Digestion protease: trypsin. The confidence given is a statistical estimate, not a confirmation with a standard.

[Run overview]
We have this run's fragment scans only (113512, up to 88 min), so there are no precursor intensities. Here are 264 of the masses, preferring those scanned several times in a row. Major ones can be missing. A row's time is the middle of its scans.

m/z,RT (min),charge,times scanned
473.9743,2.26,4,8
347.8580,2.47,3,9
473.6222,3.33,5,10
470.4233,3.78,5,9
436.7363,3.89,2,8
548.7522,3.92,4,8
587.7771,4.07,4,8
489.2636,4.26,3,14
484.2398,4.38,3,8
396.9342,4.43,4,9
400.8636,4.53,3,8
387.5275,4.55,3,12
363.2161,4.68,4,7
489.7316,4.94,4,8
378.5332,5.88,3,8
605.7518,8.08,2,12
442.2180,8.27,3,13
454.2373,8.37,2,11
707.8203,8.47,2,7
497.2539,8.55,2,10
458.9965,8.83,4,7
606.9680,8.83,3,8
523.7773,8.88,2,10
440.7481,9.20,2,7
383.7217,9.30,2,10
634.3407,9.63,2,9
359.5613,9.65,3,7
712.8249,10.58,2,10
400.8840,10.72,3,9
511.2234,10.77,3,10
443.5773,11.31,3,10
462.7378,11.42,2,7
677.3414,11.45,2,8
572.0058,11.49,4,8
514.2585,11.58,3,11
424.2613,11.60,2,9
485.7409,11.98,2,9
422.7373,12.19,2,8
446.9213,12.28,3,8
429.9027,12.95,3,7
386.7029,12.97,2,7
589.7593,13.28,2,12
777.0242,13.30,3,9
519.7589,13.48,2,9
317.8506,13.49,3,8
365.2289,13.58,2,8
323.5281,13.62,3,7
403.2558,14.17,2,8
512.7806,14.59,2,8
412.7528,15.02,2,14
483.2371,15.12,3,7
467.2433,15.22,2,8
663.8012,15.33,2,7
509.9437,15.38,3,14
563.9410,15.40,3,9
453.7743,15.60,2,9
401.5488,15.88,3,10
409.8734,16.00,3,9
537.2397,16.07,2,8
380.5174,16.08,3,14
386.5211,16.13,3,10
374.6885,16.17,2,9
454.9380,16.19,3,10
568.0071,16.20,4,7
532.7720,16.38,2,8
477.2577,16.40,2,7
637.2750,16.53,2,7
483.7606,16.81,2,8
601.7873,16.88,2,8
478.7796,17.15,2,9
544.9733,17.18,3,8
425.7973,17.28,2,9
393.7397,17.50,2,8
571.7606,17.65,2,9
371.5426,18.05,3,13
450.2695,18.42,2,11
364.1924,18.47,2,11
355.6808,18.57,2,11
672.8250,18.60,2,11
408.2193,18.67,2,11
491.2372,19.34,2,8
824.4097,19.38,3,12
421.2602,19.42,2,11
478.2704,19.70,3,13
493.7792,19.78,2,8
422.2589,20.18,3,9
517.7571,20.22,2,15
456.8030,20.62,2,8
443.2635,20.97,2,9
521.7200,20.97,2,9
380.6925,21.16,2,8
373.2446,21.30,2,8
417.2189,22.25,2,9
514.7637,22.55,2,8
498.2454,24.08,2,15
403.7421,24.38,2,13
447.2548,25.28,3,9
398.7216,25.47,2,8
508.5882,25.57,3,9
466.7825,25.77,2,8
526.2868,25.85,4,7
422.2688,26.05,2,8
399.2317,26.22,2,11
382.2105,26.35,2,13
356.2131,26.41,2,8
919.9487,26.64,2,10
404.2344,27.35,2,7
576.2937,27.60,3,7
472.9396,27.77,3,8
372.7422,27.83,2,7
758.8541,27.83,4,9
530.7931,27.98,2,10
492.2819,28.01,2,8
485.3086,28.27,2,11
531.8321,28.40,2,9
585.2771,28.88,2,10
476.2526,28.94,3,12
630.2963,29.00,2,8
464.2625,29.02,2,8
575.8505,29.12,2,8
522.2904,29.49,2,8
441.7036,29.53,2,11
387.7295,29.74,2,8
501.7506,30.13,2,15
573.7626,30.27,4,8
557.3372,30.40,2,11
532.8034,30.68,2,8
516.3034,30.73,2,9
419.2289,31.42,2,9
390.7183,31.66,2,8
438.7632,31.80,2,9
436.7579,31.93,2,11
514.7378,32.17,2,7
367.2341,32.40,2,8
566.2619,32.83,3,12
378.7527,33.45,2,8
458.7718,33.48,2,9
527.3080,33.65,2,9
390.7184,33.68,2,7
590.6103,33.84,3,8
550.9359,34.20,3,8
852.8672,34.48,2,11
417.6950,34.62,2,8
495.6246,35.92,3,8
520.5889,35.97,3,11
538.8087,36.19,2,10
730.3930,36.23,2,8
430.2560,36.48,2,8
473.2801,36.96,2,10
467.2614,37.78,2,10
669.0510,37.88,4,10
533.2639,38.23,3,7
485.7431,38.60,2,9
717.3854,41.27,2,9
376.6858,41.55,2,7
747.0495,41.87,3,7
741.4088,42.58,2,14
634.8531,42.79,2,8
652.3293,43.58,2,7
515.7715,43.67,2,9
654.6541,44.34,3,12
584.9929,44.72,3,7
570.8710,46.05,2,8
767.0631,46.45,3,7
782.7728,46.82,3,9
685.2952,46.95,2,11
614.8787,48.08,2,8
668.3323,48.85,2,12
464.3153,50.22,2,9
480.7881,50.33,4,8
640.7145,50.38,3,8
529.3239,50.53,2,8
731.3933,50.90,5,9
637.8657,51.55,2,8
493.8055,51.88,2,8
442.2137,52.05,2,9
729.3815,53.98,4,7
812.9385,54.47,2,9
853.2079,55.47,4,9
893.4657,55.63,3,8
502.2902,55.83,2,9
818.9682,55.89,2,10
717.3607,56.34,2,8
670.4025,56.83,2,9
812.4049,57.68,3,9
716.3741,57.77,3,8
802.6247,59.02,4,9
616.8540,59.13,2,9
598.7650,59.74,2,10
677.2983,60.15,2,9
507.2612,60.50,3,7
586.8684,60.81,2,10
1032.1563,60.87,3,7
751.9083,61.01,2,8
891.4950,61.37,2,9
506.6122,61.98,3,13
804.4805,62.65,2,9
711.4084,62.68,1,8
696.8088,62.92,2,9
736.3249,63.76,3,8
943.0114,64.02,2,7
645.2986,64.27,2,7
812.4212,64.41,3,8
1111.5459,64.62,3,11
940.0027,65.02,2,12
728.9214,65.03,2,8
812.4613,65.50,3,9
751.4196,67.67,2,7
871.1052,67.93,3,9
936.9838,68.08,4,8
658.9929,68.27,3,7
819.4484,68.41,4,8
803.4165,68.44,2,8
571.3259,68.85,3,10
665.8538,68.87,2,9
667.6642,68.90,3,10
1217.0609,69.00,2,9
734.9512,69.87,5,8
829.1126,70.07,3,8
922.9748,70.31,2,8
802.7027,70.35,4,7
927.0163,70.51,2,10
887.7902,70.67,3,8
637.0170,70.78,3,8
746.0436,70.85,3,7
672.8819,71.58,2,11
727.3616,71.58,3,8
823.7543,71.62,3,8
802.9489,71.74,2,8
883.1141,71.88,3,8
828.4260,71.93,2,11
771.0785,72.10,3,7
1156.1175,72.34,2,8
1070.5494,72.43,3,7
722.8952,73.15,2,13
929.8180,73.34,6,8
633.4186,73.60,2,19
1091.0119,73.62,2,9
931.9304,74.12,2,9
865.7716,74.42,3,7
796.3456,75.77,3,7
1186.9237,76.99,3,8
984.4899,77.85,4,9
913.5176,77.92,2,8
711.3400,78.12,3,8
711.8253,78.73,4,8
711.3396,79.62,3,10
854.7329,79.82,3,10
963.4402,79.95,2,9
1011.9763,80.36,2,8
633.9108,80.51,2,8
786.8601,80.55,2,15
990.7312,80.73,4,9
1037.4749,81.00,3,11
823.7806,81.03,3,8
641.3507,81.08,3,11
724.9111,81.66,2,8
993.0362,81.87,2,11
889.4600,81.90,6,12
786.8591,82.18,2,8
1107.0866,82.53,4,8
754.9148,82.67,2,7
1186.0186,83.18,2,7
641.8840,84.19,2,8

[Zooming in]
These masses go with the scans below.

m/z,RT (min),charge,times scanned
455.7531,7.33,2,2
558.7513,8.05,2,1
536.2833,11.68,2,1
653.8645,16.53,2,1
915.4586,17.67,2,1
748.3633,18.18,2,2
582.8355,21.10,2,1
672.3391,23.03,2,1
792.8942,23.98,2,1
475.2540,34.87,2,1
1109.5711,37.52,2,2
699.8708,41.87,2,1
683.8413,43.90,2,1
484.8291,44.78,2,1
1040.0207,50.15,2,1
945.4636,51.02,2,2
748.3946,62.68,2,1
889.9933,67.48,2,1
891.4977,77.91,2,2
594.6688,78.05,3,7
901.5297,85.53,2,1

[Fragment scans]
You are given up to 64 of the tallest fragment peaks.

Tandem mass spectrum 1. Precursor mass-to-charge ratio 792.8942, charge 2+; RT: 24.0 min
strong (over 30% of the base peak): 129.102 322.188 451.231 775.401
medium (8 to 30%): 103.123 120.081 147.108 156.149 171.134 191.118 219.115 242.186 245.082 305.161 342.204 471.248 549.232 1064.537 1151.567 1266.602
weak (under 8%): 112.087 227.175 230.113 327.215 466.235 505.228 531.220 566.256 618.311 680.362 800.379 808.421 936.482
Assigned peaks: 120.08 = imm. F | 129.10 = y1-H2O | 191.12 = a2 | 219.12 = b2 | 466.24 = y4 | 680.36 = y6 | 808.42 = y7 | 936.48 = y8 | 1064.54 = y10 | 1151.57 = y11 | 1266.60 = y12
Assignment: AFVDSGAQQTIMSTK as its M+1 isotope [0.99]

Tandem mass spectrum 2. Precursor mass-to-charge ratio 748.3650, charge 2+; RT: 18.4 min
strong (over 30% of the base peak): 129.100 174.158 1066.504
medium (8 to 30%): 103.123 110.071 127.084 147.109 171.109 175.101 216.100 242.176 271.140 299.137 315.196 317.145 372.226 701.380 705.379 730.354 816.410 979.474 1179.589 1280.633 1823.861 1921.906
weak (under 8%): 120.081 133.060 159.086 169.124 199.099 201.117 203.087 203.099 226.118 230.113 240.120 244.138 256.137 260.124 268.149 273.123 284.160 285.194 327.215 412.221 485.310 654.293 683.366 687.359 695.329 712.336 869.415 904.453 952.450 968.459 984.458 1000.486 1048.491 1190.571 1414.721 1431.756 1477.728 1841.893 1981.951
Assigned peaks: 216.10 = b2 | 226.12 = internal-GPA | 299.14 = b3-H2O | 317.15 = b3 | 372.23 = y4 | 412.22 = b4-H2O | 485.31 = y5 | 683.37 = y7-H2O | 701.38 = y7 | 816.41 = y8 | 979.47 = y9 | 1048.49 = y10-H2O | 1066.50 = y10 | 1179.59 = y11 | 1280.63 = y12
Assignment: TNTISYDSELGPAK [0.99]

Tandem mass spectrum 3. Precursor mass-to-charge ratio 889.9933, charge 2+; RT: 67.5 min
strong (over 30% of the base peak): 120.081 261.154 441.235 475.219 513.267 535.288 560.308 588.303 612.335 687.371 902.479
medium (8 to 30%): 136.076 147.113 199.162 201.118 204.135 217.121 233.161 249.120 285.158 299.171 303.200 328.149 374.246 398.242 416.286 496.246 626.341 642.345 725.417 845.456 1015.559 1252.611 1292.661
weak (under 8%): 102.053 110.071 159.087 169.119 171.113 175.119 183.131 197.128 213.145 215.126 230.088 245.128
Assigned peaks: 120.08 = imm. F | 136.08 = imm. Y | 147.11 = y1 | 233.16 = a2 | 374.25 = b3 | 535.29 = y4 | 845.46 = y7 | 902.48 = y8 | 1015.56 = y9 | 1292.66 = y11
Assignment: FLLLNYLGPNVPYQK [0.99]

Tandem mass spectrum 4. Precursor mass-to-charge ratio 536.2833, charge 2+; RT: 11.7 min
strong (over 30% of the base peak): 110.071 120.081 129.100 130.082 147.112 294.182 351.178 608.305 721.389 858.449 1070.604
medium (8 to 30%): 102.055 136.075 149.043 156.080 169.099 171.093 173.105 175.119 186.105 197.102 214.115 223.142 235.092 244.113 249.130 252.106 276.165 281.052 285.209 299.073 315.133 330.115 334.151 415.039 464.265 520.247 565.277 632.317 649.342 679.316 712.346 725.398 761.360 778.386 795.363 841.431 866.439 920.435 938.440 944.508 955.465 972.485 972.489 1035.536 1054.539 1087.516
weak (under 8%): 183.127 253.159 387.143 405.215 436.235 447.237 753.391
Assigned peaks: 102.06 = imm. E | 110.07 = imm. H | 120.08 = imm. F | 147.11 = y1 | 294.18 = y2 | 315.13 = internal-ANE | 334.15 = b3-NH3 | 351.18 = b3 | 405.22 = y3-H2O | 436.24 = internal-NHLA | 447.24 = b4-NH3 | 464.27 = b4 | 608.31 = y5 | 632.32 = b6-NH3 | 649.34 = b6 | 721.39 = y6 | 761.36 = b7-NH3 | 778.39 = b7 | 858.45 = y7 | 955.47 = y8-NH3 | 972.49 = y8
Assignment: VNHLANEFK [0.99]

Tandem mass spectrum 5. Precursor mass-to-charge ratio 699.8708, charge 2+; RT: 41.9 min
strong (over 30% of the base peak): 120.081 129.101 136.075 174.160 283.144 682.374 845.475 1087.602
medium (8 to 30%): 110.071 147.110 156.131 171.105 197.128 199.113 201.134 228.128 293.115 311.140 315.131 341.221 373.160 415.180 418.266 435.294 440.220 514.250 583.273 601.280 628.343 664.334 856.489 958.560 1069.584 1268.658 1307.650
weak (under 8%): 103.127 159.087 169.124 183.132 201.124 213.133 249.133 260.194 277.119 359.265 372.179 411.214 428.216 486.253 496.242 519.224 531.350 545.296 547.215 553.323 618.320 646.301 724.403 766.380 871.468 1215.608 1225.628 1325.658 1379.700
Assigned peaks: 120.08 = imm. F | 129.10 = y1-H2O | 136.08 = imm. Y | 201.12 = y2-NH3 | 283.14 = a2 | 311.14 = b2 | 315.13 = internal-GEQ | 418.27 = y4 | 428.22 = internal-IGEQ | 531.35 = y5 | 845.48 = y8 | 958.56 = y9 | 1069.58 = y10-H2O | 1087.60 = y10
Assignment: FYEIGEQISIAK as its M+1 isotope [0.99]

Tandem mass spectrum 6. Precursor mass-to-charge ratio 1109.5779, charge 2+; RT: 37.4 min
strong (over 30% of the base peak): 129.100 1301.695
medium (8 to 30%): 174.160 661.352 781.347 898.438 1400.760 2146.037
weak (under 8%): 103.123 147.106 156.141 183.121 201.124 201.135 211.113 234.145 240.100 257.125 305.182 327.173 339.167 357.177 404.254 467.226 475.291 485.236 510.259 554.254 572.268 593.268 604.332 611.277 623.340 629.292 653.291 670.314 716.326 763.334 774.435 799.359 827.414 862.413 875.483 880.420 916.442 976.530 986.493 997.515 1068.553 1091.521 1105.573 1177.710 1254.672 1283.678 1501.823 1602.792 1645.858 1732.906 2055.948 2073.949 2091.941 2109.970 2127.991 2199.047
Assigned peaks: 201.12 = a2 | 234.15 = y2 | 257.13 = internal-QQ | 305.18 = y3 | 339.17 = b3-H2O | 357.18 = b3 | 404.25 = y4 | 467.23 = b4-H2O | 475.29 = y5 | 485.24 = b4 | 554.25 = b5-H2O | 572.27 = b5 | 604.33 = y6 | 611.28 = b6-H2O | 629.29 = b6 | 661.35 = y7 | 716.33 = b7 | 774.44 = y8 | 799.36 = b8-H2O | 875.48 = y9 | 898.44 = b9-H2O | 916.44 = b9 | 976.53 = y10 | 986.49 = y20-NH3 2+ | 1105.57 = y11 | 1283.68 = y13-H2O | 1301.70 = y13 | 1400.76 = y14 | 1501.82 = y15 | 1645.86 = y17 | 1732.91 = y18
Assignment: EVQQSGSTVPVETTIGEAVASK as its M+1 isotope [0.90]

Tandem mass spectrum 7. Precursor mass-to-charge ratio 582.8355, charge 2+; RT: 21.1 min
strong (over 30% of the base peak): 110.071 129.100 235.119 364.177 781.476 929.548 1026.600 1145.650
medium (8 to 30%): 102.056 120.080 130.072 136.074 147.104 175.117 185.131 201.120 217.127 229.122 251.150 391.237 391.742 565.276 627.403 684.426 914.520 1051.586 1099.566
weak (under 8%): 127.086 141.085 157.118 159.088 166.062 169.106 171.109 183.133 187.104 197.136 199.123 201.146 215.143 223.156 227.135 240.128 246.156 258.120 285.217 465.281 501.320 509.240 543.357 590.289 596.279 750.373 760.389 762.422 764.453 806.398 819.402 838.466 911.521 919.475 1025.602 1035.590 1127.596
Assigned peaks: 102.06 = imm. E | 110.07 = imm. H | 223.16 = a2 | 251.15 = b2 | 509.24 = b4 | 543.36 = y5 | 806.40 = b7 | 914.52 = y8 | 919.48 = b8 | 1051.59 = y9
Assignment: LHEELPSLVK [0.45]

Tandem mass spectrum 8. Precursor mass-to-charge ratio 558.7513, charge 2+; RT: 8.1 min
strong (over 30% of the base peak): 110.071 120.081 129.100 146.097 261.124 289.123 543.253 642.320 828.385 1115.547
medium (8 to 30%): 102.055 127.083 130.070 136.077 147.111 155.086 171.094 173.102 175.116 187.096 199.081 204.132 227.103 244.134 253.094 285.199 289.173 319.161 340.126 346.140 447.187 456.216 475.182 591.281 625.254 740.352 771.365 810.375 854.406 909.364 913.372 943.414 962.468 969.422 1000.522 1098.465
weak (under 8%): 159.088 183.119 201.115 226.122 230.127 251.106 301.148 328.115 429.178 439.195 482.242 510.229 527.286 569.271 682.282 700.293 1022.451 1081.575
Assigned peaks: 102.06 = imm. E | 110.07 = imm. H | 120.08 = imm. F | 146.10 = a1 | 147.11 = y1 | 204.13 = y2 | 253.09 = internal-HD | 261.12 = a2 | 289.12 = b2 | 301.15 = y3-H2O | 319.16 = y3 | 340.13 = internal-SHD | 346.14 = b3 | 439.20 = y4-NH3 | 447.19 = a4 | 456.22 = y4 | 475.18 = b4 | 543.25 = y5 | 642.32 = y6 | 771.37 = y7 | 810.38 = y8-H2O | 828.39 = y8 | 913.37 = b8 | 943.41 = y9
Assignment: [+26.0157]-FDGEVSHDGK [0.85]

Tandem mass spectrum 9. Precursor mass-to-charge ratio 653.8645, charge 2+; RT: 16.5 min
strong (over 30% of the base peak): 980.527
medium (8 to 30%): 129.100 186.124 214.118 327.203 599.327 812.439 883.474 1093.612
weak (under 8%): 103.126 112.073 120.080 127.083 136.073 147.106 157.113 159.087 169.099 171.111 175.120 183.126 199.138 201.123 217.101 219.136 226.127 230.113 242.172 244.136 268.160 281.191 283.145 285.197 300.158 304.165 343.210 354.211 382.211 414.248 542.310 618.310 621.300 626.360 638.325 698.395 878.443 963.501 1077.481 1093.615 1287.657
Assigned peaks: 169.10 = internal-PA | 175.12 = y1 | 186.12 = a2 | 214.12 = b2 | 327.20 = b3 | 343.21 = y3 | 382.21 = internal-PANV | 414.25 = y4 | 542.31 = y5 | 599.33 = y6 | 698.40 = y7 | 812.44 = y8 | 883.47 = y9 | 963.50 = y10-NH3 | 980.53 = y10 | 1093.61 = y11
Assignment: NVLPANVGQAPAR [0.99]

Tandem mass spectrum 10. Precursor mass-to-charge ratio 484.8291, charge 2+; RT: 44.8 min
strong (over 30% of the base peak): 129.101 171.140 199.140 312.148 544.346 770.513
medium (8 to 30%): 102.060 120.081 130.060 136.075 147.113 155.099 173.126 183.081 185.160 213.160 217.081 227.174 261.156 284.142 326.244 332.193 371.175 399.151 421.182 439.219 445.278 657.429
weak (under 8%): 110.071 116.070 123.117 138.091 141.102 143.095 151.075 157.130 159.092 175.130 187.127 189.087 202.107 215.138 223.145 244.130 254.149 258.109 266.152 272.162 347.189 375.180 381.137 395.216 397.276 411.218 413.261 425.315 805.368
Assigned peaks: 129.10 = y1-H2O | 147.11 = y1 | 223.15 = y4 2+ | 244.13 = y2-NH3 | 261.16 = y2 | 326.24 = internal-VLL | 332.19 = y3 | 425.32 = b4 | 445.28 = y4 | 544.35 = y5 | 657.43 = y6 | 770.51 = y7
Assignment: VVLLVLANK [0.99]

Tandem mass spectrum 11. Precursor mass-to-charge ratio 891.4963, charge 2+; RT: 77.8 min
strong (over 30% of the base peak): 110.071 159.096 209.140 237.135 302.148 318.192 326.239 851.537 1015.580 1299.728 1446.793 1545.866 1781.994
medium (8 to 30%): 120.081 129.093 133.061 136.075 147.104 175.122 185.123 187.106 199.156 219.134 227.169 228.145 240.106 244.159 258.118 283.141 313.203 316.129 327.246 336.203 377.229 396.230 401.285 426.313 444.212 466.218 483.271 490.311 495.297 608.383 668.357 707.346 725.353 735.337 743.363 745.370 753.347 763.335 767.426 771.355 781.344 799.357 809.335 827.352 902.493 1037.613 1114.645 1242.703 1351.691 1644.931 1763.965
Assigned peaks: 110.07 = imm. H | 120.08 = imm. F | 175.12 = y1 | 209.14 = a2 | 237.14 = b2 | 318.19 = b3-H2O | 336.20 = b3 | 401.29 = y3 | 483.27 = b4 | 668.36 = b6 | 767.43 = b7 | 902.49 = y8 | 1015.58 = y9 | 1114.65 = y10 | 1242.70 = y11 | 1299.73 = y12 | 1446.79 = y13 | 1545.87 = y14 | 1644.93 = y15 | 1781.99 = p
Assignment: HVVFGQVISGLEDLIR [0.99]

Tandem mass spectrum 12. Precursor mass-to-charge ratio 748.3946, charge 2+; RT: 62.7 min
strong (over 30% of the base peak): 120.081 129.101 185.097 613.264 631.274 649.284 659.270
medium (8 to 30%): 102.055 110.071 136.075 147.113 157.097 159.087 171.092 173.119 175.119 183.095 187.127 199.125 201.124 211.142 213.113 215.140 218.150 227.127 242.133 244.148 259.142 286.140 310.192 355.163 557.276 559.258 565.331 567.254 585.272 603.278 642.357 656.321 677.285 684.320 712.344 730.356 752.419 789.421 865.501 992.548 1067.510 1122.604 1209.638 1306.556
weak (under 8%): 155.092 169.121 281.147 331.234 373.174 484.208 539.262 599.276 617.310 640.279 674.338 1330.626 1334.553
Assigned peaks: no assignments
Assignment: no reliable match

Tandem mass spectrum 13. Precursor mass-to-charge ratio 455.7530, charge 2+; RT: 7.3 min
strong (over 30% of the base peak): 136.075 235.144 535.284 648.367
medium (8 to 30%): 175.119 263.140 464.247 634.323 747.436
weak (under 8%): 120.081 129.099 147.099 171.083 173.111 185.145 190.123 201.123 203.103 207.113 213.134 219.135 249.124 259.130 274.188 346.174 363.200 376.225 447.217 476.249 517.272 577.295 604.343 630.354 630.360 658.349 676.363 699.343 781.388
Assigned peaks: 136.08 = imm. Y | 175.12 = y1 | 235.14 = a2 | 263.14 = b2 | 346.17 = y3-NH3 | 363.20 = y3 | 376.23 = b3 | 447.22 = y4-NH3 | 464.25 = y4 | 517.27 = y5-H2O | 535.28 = y5 | 630.36 = y6-H2O | 648.37 = y6 | 747.44 = y7
Assignment: YVIATSTR [0.99]

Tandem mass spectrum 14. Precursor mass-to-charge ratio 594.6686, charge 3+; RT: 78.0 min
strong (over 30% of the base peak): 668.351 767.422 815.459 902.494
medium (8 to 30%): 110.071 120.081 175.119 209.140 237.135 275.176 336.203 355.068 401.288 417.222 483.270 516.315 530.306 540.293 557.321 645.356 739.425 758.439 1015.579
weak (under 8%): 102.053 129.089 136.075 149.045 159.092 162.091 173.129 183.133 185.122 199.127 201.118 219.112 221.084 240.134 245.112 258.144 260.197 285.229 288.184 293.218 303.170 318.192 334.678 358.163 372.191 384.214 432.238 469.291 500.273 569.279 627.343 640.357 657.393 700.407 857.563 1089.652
The same neutral mass as scan 11, at another charge and at about the same time. Recurring here: that scan's b3, b4, b6, b7, y1, y3, y8 and y9.
Assigned peaks: 110.07 = imm. H | 120.08 = imm. F | 175.12 = y1 | 209.14 = a2 | 237.14 = b2 | 240.13 = internal-ISG-H2O | 258.14 = internal-ISG | 318.19 = b3-H2O | 334.68 = b6 2+ | 336.20 = b3 | 358.16 = internal-LED | 384.21 = b7 2+ | 401.29 = y3 | 432.24 = b8-NH3 2+ | 483.27 = b4 | 516.32 = y4 | 540.29 = b5 | 627.34 = y5-H2O | 640.36 = a6 | 645.36 = y5 | 668.35 = b6 | 739.43 = a7 | 758.44 = y6 | 767.42 = b7 | 815.46 = y7 | 902.49 = y8 | 1015.58 = y9
Assignment: HVVFGQVISGLEDLIR [0.99]

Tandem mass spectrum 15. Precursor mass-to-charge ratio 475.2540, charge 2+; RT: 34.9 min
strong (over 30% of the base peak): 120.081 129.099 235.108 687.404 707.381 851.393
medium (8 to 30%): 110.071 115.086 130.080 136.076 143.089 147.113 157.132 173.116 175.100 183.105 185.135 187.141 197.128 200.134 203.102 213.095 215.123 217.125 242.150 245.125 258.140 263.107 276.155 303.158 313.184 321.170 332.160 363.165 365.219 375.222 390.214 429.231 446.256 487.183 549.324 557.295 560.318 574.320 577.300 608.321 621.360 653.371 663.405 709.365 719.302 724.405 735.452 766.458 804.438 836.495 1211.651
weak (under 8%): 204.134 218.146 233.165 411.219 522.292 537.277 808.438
Assigned peaks: 120.08 = imm. F | 147.11 = y1 | 215.12 = y4-NH3 2+ | 235.11 = a2 | 276.16 = y2 | 375.22 = y3 | 429.23 = y4-NH3 | 446.26 = y4 | 557.30 = y5-NH3 | 574.32 = y5 | 687.40 = y6
Assignment: DFLQAVEK [0.99]
Probable second peptide in the scan: AAVTAFWGK (2+), giving 204.13 = y2 | 242.15 = b3 | 390.21 = y3 | 608.32 = y5 | 709.37 = y6 | 808.44 = y7

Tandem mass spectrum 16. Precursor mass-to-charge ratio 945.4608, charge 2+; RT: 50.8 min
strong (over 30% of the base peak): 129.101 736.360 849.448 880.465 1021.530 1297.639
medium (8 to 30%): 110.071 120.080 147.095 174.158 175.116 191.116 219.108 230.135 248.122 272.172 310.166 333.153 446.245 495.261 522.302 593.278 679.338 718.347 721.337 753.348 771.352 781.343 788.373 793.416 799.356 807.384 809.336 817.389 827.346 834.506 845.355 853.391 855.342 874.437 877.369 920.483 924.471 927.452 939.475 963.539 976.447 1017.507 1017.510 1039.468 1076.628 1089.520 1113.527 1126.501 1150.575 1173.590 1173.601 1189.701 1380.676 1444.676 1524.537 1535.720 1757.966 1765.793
Assigned peaks: 120.08 = imm. F | 129.10 = y1-H2O | 191.12 = a2 | 219.11 = b2 | 333.15 = b3 | 446.25 = b4 | 495.26 = y4 | 593.28 = b5 | 679.34 = y6 | 718.35 = y7-H2O | 736.36 = y7 | 849.45 = y8 | 920.48 = y9 | 1021.53 = y10 | 1150.58 = y11 | 1297.64 = y12 | 1380.68 = y13-CH4SO | 1444.68 = y13
Assignment: AFNLM[+15.9949]FETAIGPSGQYK [0.99]

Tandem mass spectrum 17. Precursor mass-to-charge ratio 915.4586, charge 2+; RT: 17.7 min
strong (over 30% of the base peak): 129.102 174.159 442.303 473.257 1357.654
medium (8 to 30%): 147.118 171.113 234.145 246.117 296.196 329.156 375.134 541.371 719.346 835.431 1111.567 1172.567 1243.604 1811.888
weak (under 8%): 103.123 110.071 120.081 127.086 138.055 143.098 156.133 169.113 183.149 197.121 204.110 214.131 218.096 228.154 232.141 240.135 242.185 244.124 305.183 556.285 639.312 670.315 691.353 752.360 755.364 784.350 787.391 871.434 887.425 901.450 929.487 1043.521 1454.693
Assigned peaks: 129.10 = y1-H2O | 214.13 = b2 | 234.15 = y2 | 240.14 = internal-PAA | 305.18 = y3 | 329.16 = b3 | 556.29 = b6 | 639.31 = internal-PINEAN | 670.32 = b13-H2O 2+ | 691.35 = a7 | 719.35 = b7 | 787.39 = y8 | 901.45 = y9 | 929.49 = b9 | 1043.52 = b10 | 1111.57 = y11 | 1172.57 = b11 | 1243.60 = b12 | 1357.65 = b13 | 1454.69 = b14
Assignment: GRN[+0.9840]GLGYPINEANPAASK [0.98]

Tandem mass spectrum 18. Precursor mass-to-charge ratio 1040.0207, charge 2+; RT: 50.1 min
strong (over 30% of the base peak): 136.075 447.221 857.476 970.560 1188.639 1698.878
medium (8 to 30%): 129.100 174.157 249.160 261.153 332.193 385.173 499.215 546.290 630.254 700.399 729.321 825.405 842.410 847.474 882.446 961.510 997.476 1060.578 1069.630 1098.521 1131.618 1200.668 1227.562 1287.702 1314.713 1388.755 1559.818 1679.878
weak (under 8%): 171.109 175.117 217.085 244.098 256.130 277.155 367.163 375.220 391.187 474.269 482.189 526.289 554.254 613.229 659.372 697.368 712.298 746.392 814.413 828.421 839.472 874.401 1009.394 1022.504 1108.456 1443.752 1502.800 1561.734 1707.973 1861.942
Assigned peaks: 136.08 = imm. Y | 175.12 = y1 | 249.16 = a2 | 277.16 = b2 | 526.29 = internal-PEVSL | 700.40 = y6 | 847.47 = y7 | 874.40 = b8-NH3 | 961.51 = y8 | 1060.58 = y9 | 1131.62 = y10 | 1188.64 = y11 | 1287.70 = y12 | 1388.76 = y13 | 1502.80 = y14 | 1559.82 = y15
Assignment: YINEGNTVGAVNFPEVSLR [0.90]

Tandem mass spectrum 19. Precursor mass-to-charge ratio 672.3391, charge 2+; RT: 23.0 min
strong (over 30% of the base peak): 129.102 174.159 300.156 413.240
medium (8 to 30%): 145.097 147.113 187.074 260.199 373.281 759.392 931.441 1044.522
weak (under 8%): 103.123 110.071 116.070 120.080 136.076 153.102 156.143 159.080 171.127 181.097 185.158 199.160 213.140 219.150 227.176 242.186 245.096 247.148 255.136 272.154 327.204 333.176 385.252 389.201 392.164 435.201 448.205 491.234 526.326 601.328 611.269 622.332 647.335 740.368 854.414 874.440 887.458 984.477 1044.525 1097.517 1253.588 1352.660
Assigned peaks: 110.07 = imm. H | 120.08 = imm. F | 187.07 = b2 | 300.16 = b3 | 413.24 = b4 | 622.33 = y5 | 759.39 = y6 | 931.44 = y8 | 1044.52 = y9
Assignment: DALLGDHSNFVR [0.90]

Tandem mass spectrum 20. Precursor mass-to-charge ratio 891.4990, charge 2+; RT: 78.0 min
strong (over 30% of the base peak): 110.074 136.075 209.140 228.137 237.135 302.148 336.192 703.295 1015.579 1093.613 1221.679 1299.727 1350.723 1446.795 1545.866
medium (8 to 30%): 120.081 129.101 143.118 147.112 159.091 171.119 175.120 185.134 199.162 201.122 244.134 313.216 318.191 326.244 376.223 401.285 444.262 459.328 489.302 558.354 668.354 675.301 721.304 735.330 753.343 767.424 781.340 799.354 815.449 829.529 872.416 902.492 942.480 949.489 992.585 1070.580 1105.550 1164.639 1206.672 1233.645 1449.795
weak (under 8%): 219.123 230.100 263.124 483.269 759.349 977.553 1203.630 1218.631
Same neutral mass as scan 14, at another charge and at about the same time. Shared peaks include that scan's b4, b6, b7, y1, y3, y7, y8 and y9.
Assigned peaks: 110.07 = imm. H | 120.08 = imm. F | 175.12 = y1 | 209.14 = a2 | 219.12 = b2-H2O | 237.14 = b2 | 318.19 = b3-H2O | 401.29 = y3 | 483.27 = b4 | 668.35 = b6 | 767.42 = b7 | 815.45 = y7 | 902.49 = y8 | 1015.58 = y9 | 1299.73 = y12 | 1446.80 = y13 | 1545.87 = y14
Assignment: HVVFGQVISGLEDLIR [0.99]

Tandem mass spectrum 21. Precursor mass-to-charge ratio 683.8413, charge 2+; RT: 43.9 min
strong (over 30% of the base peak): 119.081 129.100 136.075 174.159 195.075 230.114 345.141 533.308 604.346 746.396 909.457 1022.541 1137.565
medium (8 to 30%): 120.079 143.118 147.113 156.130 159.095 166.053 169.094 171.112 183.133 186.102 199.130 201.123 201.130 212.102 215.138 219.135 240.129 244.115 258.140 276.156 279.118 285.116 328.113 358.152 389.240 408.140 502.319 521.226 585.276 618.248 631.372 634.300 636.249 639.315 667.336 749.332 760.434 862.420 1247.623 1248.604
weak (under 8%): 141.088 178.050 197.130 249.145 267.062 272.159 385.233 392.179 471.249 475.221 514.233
Assigned peaks: 136.08 = imm. Y | 147.11 = y1 | 212.10 = b2-H2O | 230.11 = b2 | 276.16 = y2 | 328.11 = b3-NH3 | 345.14 = b3 | 389.24 = y3 | 392.18 = internal-DLY | 408.14 = internal-YDE | 502.32 = y4 | 521.23 = internal-LYDE | 631.37 = y5 | 746.40 = y6 | 909.46 = y7 | 1022.54 = y8 | 1137.57 = y9 | 1247.62 = y10-H2O | 1248.60 = y10-NH3
Assignment: TQDLYDELIEK [0.99]

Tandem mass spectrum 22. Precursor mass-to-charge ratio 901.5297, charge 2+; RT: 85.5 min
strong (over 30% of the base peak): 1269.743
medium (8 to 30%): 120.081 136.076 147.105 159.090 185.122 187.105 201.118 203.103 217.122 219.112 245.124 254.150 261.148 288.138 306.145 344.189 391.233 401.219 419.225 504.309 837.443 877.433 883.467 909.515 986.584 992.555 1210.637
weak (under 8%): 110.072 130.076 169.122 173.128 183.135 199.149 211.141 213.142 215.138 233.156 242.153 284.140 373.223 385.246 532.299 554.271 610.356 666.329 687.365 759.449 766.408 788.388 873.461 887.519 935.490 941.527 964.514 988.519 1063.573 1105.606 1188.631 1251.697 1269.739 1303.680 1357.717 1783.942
Assigned peaks: 120.08 = imm. F | 219.11 = b2 | 288.14 = b3-H2O | 306.15 = b3 | 385.25 = internal-ASLI | 391.23 = a4 | 401.22 = b4-H2O | 419.23 = b4 | 610.36 = internal-PSVVQV | 759.45 = y7 | 887.52 = y8 | 986.58 = y9 | 1269.74 = y12
Assignment: FASLIPSVVQVLDATIK as its M+1 isotope [0.90]

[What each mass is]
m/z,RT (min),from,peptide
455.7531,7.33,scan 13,YVIATSTR
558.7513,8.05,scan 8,[+26.0157]-FDGEVSHDGK
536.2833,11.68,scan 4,VNHLANEFK
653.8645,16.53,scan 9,NVLPANVGQAPAR
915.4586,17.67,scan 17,GRN[+0.9840]GLGYPINEANPAASK
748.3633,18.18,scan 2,TNTISYDSELGPAK
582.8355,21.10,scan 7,LHEELPSLVK (only a guess)
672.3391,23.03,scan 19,DALLGDHSNFVR
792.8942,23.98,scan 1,AFVDSGAQQTIMSTK as its M+1 isotope
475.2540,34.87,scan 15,DFLQAVEK
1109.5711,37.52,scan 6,EVQQSGSTVPVETTIGEAVASK as its M+1 isotope
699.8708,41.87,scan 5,FYEIGEQISIAK as its M+1 isotope
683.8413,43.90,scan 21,TQDLYDELIEK
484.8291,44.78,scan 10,VVLLVLANK
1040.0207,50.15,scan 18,YINEGNTVGAVNFPEVSLR
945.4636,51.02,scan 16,AFNLM[+15.9949]FETAIGPSGQYK
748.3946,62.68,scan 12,no label
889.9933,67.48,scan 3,FLLLNYLGPNVPYQK
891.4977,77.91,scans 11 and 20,HVVFGQVISGLEDLIR
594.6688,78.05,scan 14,HVVFGQVISGLEDLIR
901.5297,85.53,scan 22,FASLIPSVVQVLDATIK as its M+1 isotope